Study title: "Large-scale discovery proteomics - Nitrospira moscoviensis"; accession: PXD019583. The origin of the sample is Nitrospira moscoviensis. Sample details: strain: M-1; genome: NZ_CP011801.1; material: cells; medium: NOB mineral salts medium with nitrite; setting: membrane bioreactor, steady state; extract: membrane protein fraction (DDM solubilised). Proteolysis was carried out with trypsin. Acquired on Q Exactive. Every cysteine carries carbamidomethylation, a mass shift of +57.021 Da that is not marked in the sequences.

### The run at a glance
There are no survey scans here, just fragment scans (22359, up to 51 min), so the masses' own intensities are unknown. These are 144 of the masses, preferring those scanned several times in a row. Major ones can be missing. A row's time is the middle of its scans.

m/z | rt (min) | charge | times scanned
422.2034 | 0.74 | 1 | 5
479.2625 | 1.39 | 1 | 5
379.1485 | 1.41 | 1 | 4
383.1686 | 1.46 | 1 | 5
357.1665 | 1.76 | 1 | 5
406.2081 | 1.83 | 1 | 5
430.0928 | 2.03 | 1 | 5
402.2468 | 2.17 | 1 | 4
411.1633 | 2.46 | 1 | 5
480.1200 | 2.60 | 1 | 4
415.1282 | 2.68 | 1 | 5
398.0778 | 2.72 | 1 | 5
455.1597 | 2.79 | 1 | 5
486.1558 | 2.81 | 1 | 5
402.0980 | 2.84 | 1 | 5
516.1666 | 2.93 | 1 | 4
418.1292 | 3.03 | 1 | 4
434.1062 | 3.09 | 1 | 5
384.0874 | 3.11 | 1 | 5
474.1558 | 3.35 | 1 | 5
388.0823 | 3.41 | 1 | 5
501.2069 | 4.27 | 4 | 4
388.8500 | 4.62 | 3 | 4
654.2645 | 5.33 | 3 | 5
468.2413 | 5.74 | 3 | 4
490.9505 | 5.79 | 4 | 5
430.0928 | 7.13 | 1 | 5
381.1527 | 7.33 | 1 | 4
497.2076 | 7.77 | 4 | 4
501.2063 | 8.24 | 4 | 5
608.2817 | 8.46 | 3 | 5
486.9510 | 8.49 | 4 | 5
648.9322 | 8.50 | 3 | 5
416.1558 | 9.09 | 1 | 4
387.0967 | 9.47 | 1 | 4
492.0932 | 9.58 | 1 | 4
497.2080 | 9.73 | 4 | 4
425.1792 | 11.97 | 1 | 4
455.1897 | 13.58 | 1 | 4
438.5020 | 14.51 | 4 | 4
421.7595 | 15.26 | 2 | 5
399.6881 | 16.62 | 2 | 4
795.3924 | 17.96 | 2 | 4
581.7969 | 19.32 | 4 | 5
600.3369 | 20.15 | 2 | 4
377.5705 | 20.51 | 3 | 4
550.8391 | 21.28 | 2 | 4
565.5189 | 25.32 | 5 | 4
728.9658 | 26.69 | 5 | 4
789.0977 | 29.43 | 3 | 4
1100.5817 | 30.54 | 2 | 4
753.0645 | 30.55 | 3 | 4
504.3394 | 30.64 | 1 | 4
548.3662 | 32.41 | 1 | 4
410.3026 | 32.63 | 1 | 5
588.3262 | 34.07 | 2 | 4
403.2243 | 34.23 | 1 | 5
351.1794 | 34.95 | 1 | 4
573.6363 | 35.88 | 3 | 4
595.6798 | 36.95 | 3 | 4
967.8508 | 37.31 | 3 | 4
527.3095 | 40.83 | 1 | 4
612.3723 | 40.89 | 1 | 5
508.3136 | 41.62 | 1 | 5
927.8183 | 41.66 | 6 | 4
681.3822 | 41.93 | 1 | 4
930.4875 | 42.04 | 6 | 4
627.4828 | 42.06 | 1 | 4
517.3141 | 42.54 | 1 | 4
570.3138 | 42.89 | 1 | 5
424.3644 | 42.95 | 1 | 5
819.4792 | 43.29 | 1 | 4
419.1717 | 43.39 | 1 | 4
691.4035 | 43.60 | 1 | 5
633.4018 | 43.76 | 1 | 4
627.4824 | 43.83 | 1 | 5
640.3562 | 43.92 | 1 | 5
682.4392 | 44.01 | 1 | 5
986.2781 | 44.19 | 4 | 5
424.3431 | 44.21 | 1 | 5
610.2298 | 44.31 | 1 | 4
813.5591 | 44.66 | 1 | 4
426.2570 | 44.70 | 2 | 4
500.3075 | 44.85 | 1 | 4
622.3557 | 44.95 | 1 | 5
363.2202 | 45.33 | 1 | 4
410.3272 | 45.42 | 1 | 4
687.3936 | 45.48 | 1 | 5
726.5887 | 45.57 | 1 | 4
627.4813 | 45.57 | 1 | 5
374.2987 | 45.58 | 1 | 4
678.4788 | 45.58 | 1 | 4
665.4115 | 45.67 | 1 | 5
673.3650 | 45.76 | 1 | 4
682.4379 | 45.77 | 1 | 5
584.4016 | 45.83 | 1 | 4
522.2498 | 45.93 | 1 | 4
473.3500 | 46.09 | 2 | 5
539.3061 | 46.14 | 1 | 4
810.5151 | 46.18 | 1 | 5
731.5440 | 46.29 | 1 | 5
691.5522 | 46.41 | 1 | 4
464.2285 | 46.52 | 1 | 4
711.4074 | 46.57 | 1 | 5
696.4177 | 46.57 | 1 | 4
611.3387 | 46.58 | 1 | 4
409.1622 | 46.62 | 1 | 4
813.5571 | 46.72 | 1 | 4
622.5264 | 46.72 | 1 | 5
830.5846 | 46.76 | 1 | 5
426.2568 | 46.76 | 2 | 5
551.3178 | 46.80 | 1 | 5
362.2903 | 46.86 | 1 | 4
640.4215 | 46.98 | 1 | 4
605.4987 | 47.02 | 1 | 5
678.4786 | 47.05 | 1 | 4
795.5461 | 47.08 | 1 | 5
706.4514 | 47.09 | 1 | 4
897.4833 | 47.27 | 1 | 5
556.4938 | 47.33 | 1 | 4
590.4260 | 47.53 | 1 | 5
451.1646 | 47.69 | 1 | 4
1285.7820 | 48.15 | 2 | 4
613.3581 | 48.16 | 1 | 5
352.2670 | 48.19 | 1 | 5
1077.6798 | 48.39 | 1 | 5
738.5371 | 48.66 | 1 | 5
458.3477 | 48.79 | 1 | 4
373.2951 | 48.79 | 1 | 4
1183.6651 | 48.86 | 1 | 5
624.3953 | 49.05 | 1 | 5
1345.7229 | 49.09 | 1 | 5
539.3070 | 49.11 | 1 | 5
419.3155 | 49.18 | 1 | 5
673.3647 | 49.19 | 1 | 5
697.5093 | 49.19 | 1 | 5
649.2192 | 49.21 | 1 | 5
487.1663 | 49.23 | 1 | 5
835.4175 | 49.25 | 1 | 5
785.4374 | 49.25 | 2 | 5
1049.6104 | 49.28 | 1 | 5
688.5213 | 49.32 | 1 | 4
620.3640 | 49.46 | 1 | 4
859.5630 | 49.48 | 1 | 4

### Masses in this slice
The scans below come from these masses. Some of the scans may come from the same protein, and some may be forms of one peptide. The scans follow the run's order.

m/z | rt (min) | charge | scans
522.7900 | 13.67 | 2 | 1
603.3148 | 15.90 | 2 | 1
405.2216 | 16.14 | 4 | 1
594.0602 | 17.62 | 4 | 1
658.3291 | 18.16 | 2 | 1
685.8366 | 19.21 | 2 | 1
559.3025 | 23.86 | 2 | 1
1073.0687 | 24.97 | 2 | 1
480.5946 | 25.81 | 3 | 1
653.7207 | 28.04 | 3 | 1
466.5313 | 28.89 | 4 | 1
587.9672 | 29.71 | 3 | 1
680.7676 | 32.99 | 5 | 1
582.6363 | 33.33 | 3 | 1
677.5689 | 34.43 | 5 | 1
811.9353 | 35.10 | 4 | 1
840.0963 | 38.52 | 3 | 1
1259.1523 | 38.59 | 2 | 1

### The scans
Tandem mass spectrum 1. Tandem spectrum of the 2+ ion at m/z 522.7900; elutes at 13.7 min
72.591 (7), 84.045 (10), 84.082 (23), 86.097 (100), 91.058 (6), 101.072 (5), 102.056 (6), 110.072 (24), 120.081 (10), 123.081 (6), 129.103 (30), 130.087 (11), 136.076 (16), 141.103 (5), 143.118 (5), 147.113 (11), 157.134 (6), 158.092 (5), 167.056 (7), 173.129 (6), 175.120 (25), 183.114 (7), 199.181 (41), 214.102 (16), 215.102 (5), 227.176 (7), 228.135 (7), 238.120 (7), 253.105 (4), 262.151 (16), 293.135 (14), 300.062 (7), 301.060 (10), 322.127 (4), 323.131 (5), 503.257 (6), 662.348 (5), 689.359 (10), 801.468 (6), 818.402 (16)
Peak annotations: 175.120 = y1 | 503.257 = y4 | 689.359 = y6 | 818.402 = y7 | 227.176 = b2 | 158.092 = y1-NH3 | 199.181 = a2 | 84.045 = immonium E-H2O | 86.097 = immonium L/I | 101.072 = immonium Q | 102.056 = immonium E
Call: LIESVAQER (fairly confident, 95%)

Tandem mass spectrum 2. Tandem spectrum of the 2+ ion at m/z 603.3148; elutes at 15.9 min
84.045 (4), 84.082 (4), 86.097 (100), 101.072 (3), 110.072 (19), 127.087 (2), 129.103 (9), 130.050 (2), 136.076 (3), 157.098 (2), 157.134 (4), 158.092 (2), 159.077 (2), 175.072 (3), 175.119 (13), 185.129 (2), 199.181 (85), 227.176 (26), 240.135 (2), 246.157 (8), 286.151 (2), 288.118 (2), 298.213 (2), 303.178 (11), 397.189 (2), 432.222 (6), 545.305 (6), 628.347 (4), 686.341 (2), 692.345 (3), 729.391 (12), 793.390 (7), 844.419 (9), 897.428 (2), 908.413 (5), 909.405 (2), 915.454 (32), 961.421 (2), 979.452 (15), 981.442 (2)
Peak annotations: 175.119 = y1 | 303.178 = y2 | 432.222 = y3 | 545.305 = y4 | 692.345 = y5 | 793.390 = y6 | 908.413 = y7 | 979.452 = y8 | 227.176 = b2 | 298.213 = b3 | 158.092 = y1-NH3 | 286.151 = y2-NH3 | 729.391 = y6-CH4SO | 844.419 = y7-CH4SO | 915.454 = y8-CH4SO | 199.181 = a2 | 157.134 = int. IA-CO | 185.129 = int. IA | 288.118 = int. ADT | 84.045 = immonium E-H2O | 86.097 = immonium L/I | 101.072 = immonium Q
Call: LIADTM(+15.99)IEQR (confident, 99%)

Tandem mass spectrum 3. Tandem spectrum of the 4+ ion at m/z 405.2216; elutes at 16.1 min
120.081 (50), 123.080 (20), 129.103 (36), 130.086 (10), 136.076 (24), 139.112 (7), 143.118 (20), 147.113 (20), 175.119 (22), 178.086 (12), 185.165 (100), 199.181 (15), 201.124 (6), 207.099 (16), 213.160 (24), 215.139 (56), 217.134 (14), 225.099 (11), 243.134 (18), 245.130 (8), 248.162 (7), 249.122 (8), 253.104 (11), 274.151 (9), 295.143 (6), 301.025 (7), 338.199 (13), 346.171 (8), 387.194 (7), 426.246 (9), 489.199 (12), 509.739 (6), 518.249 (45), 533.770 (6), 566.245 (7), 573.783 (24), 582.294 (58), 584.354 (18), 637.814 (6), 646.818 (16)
Peak annotations: 147.113 = y1 | 338.199 = y5++ | 533.770 = y8++ | 582.294 = y9++ | 646.818 = y10++ | 213.160 = b2 | 129.103 = y1-H2O | 130.086 = y1-NH3 | 573.783 = y9-NH3++ | 637.814 = y10-H2O++ | 185.165 = a2 | 215.139 = int. IE-CO | 217.134 = int. PF-CO | 243.134 = int. IE | 245.130 = int. PF | 489.199 = int. PFED | 120.081 = immonium F
Call: IVIEPFEDRRSEK (confident, 99%)

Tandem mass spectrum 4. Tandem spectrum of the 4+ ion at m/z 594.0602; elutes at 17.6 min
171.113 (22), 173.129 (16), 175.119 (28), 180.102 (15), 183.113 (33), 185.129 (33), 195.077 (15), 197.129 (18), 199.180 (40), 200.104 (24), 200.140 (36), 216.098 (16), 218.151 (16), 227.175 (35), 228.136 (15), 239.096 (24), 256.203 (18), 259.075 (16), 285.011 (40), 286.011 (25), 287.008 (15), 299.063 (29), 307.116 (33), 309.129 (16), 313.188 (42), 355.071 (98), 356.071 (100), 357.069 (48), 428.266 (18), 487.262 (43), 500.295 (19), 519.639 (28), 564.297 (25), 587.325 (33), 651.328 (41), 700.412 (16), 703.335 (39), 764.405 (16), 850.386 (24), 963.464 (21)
Peak annotations: 564.297 = y5 | 651.328 = y6 | 764.405 = y7 | 185.129 = b2 | 313.188 = b3 | 500.295 = y5-CH4SO | 587.325 = y6-CH4SO | 700.412 = y7-CH4SO
Call: LAQVGLGGM(+15.99)GHKFPAELSGGM(+15.99)RK (tentative, 60%)

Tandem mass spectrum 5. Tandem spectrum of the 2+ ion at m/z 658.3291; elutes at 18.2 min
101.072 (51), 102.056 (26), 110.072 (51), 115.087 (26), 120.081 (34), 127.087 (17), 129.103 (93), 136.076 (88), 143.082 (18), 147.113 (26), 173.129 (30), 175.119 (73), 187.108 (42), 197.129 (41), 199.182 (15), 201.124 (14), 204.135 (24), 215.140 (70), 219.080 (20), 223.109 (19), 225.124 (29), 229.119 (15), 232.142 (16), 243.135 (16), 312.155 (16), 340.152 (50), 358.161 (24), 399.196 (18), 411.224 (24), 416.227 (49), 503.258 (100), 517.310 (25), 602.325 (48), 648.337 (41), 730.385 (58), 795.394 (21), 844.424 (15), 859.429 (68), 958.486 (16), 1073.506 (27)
Peak annotations: 175.119 = y1 | 232.142 = y2 | 416.227 = y4 | 503.258 = y5 | 602.325 = y6 | 730.385 = y7 | 859.429 = y8 | 958.486 = y9 | 1073.506 = y10 | 243.135 = b2 | 358.161 = b3 | 399.196 = y4-NH3 | 225.124 = b2-H2O | 340.152 = b3-H2O | 795.394 = b7-H2O | 102.056 = a1 | 215.140 = a2 | 187.108 = int. VS | 201.124 = int. LD-CO | 229.119 = int. LD | 101.072 = immonium Q
Call: ELDVEQVSPSGR (confident, 99%)

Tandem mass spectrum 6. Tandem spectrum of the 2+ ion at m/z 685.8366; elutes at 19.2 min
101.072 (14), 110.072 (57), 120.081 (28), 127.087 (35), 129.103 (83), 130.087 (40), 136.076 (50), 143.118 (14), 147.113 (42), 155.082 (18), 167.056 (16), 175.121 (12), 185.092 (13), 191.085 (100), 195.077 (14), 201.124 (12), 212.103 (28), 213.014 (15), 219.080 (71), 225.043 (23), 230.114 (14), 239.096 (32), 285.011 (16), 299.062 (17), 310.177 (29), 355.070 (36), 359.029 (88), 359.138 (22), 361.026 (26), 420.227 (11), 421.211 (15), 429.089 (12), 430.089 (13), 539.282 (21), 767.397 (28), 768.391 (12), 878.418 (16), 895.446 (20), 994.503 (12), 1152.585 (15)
Peak annotations: 147.113 = y1 | 310.177 = y2 | 539.282 = y4 | 767.397 = y6 | 895.446 = y7 | 994.503 = y8 | 1152.585 = y10 | 219.080 = b2 | 129.103 = y1-H2O | 130.087 = y1-NH3 | 420.227 = y3-H2O | 421.211 = y3-NH3 | 878.418 = y7-NH3 | 155.082 = b2-CH4SO | 212.103 = b3-CH4SO | 359.138 = b4-H2O | 768.391 = b8-CH4SO | 191.085 = a2 | 201.124 = int. TV | 230.114 = int. TQ | 101.072 = immonium Q | 136.076 = immonium Y
Call: M(+15.99)AGTVQDLTQYK (confident, 99%)

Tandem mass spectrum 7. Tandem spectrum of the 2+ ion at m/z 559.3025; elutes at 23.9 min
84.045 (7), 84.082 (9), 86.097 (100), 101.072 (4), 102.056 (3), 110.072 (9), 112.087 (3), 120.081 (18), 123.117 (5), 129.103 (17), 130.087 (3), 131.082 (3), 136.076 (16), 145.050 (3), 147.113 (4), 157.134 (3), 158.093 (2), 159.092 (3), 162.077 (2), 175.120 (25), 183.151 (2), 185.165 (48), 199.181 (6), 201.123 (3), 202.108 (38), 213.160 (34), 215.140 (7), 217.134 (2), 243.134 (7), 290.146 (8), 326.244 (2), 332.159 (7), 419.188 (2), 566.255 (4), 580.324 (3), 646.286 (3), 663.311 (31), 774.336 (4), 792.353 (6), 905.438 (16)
Peak annotations: 175.120 = y1 | 290.146 = y2 | 419.188 = y3 | 566.255 = y4 | 663.311 = y5 | 332.159 = y5++ | 792.353 = y6 | 905.438 = y7 | 213.160 = b2 | 326.244 = b3 | 158.093 = y1-NH3 | 646.286 = y5-NH3 | 774.336 = y6-H2O | 185.165 = a2 | 215.140 = int. IE-CO | 243.134 = int. IE | 84.045 = immonium E-H2O | 86.097 = immonium L/I | 102.056 = immonium E | 112.087 = immonium R-NH3 | 120.081 = immonium F
Call: IVIEPFEDR (confident, 99%)

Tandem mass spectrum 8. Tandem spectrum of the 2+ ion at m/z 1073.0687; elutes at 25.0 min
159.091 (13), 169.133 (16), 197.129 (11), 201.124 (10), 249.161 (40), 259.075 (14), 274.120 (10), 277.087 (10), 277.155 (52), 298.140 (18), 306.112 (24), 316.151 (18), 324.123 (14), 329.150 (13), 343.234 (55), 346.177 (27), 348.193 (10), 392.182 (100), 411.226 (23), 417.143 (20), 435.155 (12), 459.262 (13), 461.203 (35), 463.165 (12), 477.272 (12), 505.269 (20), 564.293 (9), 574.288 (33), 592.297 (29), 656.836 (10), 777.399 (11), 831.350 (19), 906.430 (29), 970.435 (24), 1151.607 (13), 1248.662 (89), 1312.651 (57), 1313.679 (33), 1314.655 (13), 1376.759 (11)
Peak annotations: 343.234 = y3 | 1312.651 = y13 | 656.836 = y13++ | 277.155 = b2 | 392.182 = b3 | 505.269 = b4 | 592.297 = b5 | 1151.607 = y12-CH4SO | 1248.662 = y13-CH4SO | 1376.759 = y14-CH4SO | 574.288 = b5-H2O | 249.161 = a2 | 477.272 = a4 | 169.133 = int. PV-CO | 197.129 = int. PV | 201.124 = int. LS | 298.140 = int. AEP | 316.151 = int. DLS
Call: YLDLSIKPPSAQM(+15.99)AAAEPVK (fairly confident, 90%)

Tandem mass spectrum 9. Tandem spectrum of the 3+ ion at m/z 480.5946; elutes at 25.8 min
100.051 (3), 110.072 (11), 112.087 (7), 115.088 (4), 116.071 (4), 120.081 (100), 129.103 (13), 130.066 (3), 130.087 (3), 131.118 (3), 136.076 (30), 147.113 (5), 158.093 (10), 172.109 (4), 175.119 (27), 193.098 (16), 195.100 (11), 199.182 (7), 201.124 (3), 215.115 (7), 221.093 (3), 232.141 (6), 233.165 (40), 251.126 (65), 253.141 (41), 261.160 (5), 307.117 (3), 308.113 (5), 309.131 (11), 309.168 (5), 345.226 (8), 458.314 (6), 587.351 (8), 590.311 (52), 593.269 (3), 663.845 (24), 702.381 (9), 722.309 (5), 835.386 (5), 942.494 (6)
Peak annotations: 175.119 = y1 | 232.141 = y2 | 345.226 = y3 | 458.314 = y4 | 587.351 = y5 | 702.381 = y6 | 590.311 = y10++ | 663.845 = y11++ | 261.160 = b2 | 158.093 = y1-NH3 | 215.115 = y2-NH3 | 942.494 = y8-NH3 | 233.165 = a2 | 193.098 = int. GY-CO | 221.093 = int. GY | 112.087 = immonium R-NH3 | 120.081 = immonium F | 136.076 = immonium Y
Call: LFGYTRDELLGR (confident, 99%)

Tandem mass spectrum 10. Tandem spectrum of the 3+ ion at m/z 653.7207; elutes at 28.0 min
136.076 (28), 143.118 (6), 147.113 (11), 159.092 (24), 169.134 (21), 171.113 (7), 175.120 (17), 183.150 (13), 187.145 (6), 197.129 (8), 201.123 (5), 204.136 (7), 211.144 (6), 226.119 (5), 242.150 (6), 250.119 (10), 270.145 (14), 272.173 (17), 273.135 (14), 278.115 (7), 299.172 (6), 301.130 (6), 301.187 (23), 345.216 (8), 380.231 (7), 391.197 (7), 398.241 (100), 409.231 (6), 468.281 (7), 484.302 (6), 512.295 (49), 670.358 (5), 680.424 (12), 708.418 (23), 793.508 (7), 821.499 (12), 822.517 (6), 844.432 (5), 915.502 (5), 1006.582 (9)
Peak annotations: 147.113 = y1 | 204.136 = y2 | 301.187 = y3 | 398.241 = y4 | 512.295 = b5 | 708.418 = b7 | 821.499 = b8 | 1006.582 = b10 | 380.231 = y4-H2O | 468.281 = y9-H2O++ | 484.302 = a5 | 680.424 = a7 | 793.508 = a8 | 143.118 = int. LG-CO | 169.134 = int. PV-CO | 171.113 = int. LG | 183.150 = int. IP-CO | 197.129 = int. PV | 211.144 = int. IP | 226.119 = int. QP | 242.150 = int. LQ | 299.172 = int. LQG
Call: RLGGQPVLQGIDLTIPPGK (fairly confident, 90%)

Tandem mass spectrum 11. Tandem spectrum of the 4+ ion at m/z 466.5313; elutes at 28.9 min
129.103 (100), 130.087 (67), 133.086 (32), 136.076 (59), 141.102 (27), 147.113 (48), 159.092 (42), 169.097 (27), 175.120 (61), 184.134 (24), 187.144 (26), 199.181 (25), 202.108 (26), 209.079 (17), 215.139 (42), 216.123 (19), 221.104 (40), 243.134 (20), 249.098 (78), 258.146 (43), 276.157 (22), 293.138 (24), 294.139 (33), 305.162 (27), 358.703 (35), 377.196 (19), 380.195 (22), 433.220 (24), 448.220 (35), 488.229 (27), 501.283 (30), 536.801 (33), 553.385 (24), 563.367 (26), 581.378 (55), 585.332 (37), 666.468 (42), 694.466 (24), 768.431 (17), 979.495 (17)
Peak annotations: 175.120 = y1 | 501.283 = y7++ | 536.801 = y8++ | 585.332 = y9++ | 581.378 = b5 | 694.466 = b6 | 563.367 = b5-H2O | 199.181 = a2 | 553.385 = a5 | 666.468 = a6 | 159.092 = immonium W
Call: LLRPTIPAWIELRER (fairly confident, 90%)

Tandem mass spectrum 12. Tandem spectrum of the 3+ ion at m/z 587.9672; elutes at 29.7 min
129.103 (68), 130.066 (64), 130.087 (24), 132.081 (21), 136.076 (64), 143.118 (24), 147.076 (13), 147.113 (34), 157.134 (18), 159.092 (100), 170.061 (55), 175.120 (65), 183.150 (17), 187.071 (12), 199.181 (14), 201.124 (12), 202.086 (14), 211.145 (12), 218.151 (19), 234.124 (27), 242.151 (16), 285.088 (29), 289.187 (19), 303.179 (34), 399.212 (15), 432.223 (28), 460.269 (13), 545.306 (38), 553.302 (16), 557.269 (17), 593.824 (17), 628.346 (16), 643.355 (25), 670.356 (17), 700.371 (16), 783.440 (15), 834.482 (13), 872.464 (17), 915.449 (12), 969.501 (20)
Relative to scan 2, the neutral mass is about 556.26 Da heavier. The peaks in common include that scan's y1, y2, y3 and y4. Shifted by that mass: that scan's b2 to 783.440 (b7 here).
Peak annotations: 175.120 = y1 | 303.179 = y2 | 432.223 = y3 | 545.306 = y4 | 557.269 = b5 | 670.356 = b6 | 783.440 = b7 | 969.501 = b9 | 628.346 = y5-CH4SO
Call: DGIDRLIADTM(+15.99)IEQR (confident, 99%)

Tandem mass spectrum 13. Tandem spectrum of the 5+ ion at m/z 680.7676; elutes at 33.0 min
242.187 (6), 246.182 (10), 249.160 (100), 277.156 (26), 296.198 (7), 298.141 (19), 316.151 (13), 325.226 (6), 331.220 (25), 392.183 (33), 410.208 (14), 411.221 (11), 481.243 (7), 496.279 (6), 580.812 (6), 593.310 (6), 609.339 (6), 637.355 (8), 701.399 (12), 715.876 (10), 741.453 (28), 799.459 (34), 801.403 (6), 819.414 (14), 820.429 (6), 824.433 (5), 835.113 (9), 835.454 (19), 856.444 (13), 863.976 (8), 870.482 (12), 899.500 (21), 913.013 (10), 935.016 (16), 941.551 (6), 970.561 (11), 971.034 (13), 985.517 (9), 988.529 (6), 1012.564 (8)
Peak annotations: 331.220 = y2 | 819.414 = y6 | 410.208 = y6++ | 580.812 = y9++ | 637.355 = y10++ | 701.399 = y11++ | 799.459 = y13++ | 863.976 = y14++ | 899.500 = y15++ | 935.016 = y16++ | 856.444 = y23+++ | 277.156 = b2 | 392.183 = b3 | 985.517 = b27+++ | 801.403 = y6-H2O | 249.160 = a2 | 242.187 = int. IK | 298.141 = int. AEP | 316.151 = int. DLS | 325.226 = int. PVK | 481.243 = int. PPSAQ
Call: YLDLSIKPPSAQM(+15.99)AAAEPVKIVIEPFEDRR (fairly confident, 90%)

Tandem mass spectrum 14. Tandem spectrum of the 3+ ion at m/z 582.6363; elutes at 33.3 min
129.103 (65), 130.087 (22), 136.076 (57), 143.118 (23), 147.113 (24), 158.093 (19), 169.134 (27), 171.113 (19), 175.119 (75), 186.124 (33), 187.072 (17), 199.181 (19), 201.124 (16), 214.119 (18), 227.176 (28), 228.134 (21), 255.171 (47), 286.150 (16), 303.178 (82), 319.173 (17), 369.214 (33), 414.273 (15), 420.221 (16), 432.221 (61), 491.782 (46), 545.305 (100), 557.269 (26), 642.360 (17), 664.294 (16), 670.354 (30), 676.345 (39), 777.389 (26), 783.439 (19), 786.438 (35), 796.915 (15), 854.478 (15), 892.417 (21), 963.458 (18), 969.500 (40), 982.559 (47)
Against scan 12, this peptide measures about 15.99 Da lighter. Shared peaks include scan 12's b5, b6, b7, b9, y1, y2, y3 and y4.
Peak annotations: 175.119 = y1 | 303.178 = y2 | 432.221 = y3 | 545.305 = y4 | 676.345 = y5 | 777.389 = y6 | 892.417 = y7 | 963.458 = y8 | 557.269 = b5 | 670.354 = b6 | 783.439 = b7 | 854.478 = b8 | 969.500 = b9 | 158.093 = y1-NH3 | 286.150 = y2-NH3 | 642.360 = a6 | 143.118 = int. GI-CO | 171.113 = int. GI | 187.072 = int. AD | 199.181 = int. LI-CO | 227.176 = int. LI
Call: DGIDRLIADTMIEQR (confident, 99%)

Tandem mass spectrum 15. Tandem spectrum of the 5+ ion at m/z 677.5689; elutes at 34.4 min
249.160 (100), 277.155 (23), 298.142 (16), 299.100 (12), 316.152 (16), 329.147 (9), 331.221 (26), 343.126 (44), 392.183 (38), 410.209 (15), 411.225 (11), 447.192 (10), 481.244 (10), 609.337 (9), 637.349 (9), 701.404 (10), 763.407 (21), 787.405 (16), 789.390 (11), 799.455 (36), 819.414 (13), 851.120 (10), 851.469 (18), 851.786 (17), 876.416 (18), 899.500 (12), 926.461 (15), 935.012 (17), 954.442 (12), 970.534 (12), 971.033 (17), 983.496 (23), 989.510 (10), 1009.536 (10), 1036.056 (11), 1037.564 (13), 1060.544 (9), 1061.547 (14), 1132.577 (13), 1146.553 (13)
Compared with scan 13, this peptide measures about 15.99 Da lighter. The peaks in common include scan 13's y2, y6, y6++, y10++, y11++, y13++, y15++ and y16++. Moved by the same mass, divided by the ion's charge: that scan's y23+++ to 851.120.
Peak annotations: 331.221 = y2 | 819.414 = y6 | 410.209 = y6++ | 1061.547 = y8 | 637.349 = y10++ | 701.404 = y11++ | 799.455 = y13++ | 899.500 = y15++ | 935.012 = y16++ | 970.534 = y17++ | 1036.056 = y18++ | 851.120 = y23+++ | 277.155 = b2 | 392.183 = b3 | 983.496 = b19-NH3++ | 249.160 = a2 | 298.142 = int. AEP | 316.152 = int. DLS | 481.244 = int. PPSAQ | 971.033 = y17++ isotope
Call: YLDLSIKPPSAQMAAAEPVKIVIEPFEDRR (fairly confident, 90%)

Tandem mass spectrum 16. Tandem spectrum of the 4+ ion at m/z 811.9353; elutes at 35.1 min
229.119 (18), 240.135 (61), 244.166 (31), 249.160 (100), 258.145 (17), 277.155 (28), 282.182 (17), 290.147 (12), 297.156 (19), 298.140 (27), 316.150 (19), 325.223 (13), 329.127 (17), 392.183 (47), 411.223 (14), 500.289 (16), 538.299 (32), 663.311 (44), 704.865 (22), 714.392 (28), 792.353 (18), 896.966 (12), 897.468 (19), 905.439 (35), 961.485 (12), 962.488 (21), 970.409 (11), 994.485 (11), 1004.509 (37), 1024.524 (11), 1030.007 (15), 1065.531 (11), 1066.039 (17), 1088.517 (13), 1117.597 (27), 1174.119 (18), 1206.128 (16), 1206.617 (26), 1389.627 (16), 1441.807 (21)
Peak annotations: 290.147 = y2 | 663.311 = y5 | 792.353 = y6 | 905.439 = y7 | 1004.509 = y8 | 1117.597 = y9 | 1441.807 = y12 | 1206.128 = y22++ | 277.155 = b2 | 392.183 = b3 | 1174.119 = y22-CH4SO++ | 249.160 = a2 | 229.119 = int. LD | 298.140 = int. AEP | 316.150 = int. DLS | 325.223 = int. PVK
Call: YLDLSIKPPSAQM(+15.99)AAAEPVKIVIEPFEDR as its M+1 isotope (fairly confident, 85%)

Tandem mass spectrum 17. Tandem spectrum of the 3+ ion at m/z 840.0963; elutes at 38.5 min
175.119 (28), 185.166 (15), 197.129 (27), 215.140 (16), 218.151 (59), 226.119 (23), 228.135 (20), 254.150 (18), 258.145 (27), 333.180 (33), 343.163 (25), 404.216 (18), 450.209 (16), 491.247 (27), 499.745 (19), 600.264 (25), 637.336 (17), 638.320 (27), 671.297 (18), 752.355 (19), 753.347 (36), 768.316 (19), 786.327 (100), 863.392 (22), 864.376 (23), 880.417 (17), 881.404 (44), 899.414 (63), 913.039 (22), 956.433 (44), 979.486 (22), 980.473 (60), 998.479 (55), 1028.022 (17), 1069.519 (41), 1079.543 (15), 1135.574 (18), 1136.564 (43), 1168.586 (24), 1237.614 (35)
Peak annotations: 218.151 = y2 | 333.180 = y3 | 404.216 = y4 | 491.247 = y5 | 638.320 = y6 | 753.347 = y7 | 881.404 = y8 | 980.473 = y9 | 1079.543 = y10 | 1136.564 = y11 | 1237.614 = y12 | 956.433 = b11 | 1069.519 = b12 | 1168.586 = b13 | 863.392 = y8-H2O | 864.376 = y8-NH3 | 637.336 = b8-H2O | 752.355 = b9-H2O | 197.129 = int. IT-H2O | 215.140 = int. IT | 226.119 = int. PAG | 228.135 = int. VQ | 258.145 = int. TGV | 343.163 = int. VQD
Call: VAPAGSATDADIVITGVVQDFSAN(+0.98)AK (confident, 99%)

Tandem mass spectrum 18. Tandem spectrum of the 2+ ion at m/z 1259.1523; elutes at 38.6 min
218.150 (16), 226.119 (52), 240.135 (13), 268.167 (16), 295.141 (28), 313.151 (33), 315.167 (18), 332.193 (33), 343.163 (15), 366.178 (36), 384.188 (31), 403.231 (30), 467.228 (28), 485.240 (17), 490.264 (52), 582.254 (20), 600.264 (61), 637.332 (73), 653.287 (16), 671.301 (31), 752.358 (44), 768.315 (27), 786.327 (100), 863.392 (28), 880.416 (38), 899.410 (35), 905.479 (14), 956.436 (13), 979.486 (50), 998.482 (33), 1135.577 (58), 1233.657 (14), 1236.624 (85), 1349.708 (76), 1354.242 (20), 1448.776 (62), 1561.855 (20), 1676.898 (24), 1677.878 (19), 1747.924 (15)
Compared with scan 17, the neutral mass is about 0.98 Da lighter. The peaks in common include scan 17's b11 and y2. Shifted by that mass: scan 17's y3 to 332.193, y4 to 403.231, y5 to 490.264, y6 to 637.332, y7 to 752.358.
Peak annotations: 218.150 = y2 | 332.193 = y3 | 403.231 = y4 | 490.264 = y5 | 637.332 = y6 | 752.358 = y7 | 880.416 = y8 | 979.486 = y9 | 1135.577 = y11 | 1236.624 = y12 | 1349.708 = y13 | 1448.776 = y14 | 1561.855 = y15 | 1676.898 = y16 | 1747.924 = y17 | 268.167 = b3 | 956.436 = b11 | 315.167 = y3-NH3 | 863.392 = y8-NH3 | 226.119 = int. PAG | 240.135 = int. APA | 313.151 = int. PAGS | 343.163 = int. VQD | 384.188 = int. PAGSA | 485.240 = int. PAGSAT
Call: VAPAGSATDADIVITGVVQDFSANAK (confident, 99%)

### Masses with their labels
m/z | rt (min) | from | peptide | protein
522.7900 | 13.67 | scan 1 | LIESVAQER | histidine kinase (A0A0K2G6N9)
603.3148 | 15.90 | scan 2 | LIADTM(+15.99)IEQR | Lipoprotein (A0A0K2G7W4)
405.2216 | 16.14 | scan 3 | IVIEPFEDRRSEK | Lipoprotein (A0A0K2G7W4)
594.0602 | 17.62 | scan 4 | LAQVGLGGM(+15.99)GHKFPAELSGGM(+15.99)RK (uncertain) | yrbF, if the peptide is right
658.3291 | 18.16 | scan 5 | ELDVEQVSPSGR | histidine kinase (A0A0K2G6N9)
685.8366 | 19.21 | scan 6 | M(+15.99)AGTVQDLTQYK | histidine kinase (A0A0K2G6N9)
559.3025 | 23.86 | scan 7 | IVIEPFEDR | Lipoprotein (A0A0K2G7W4)
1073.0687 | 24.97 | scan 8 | YLDLSIKPPSAQM(+15.99)AAAEPVK | Lipoprotein (A0A0K2G7W4)
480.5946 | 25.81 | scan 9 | LFGYTRDELLGR | histidine kinase (A0A0K2G6N9)
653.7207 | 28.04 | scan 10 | RLGGQPVLQGIDLTIPPGK | yrbF
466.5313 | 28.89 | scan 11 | LLRPTIPAWIELRER | histidine kinase (A0A0K2G6N9)
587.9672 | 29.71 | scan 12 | DGIDRLIADTM(+15.99)IEQR | Lipoprotein (A0A0K2G7W4)
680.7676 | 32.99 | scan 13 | YLDLSIKPPSAQM(+15.99)AAAEPVKIVIEPFEDRR | Lipoprotein (A0A0K2G7W4)
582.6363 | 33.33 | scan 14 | DGIDRLIADTMIEQR | Lipoprotein (A0A0K2G7W4)
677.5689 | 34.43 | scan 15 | YLDLSIKPPSAQMAAAEPVKIVIEPFEDRR | Lipoprotein (A0A0K2G7W4)
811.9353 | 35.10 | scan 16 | YLDLSIKPPSAQM(+15.99)AAAEPVKIVIEPFEDR as its M+1 isotope | Lipoprotein (A0A0K2G7W4)
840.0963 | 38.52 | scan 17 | VAPAGSATDADIVITGVVQDFSAN(+0.98)AK | Lipoprotein (A0A0K2G7W4)
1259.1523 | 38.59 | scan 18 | VAPAGSATDADIVITGVVQDFSANAK | Lipoprotein (A0A0K2G7W4)

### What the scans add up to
- Scans 1, 5, 6, 9 and 11: 5 peptides of histidine kinase (NITMOv2_0173, A0A0K2G6N9). These scans cover residues 274-294, 328-339, 642-656 and 701-712 of its 956 residues.
- Scans 2, 3, 7, 8, 12, 13, 14, 15, 16, 17 and 18: 8 peptides of Lipoprotein (NITMOv2_0584, A0A0K2G7W4). These scans cover residues 29-61, 110-135 and 192-206 of its 212 residues.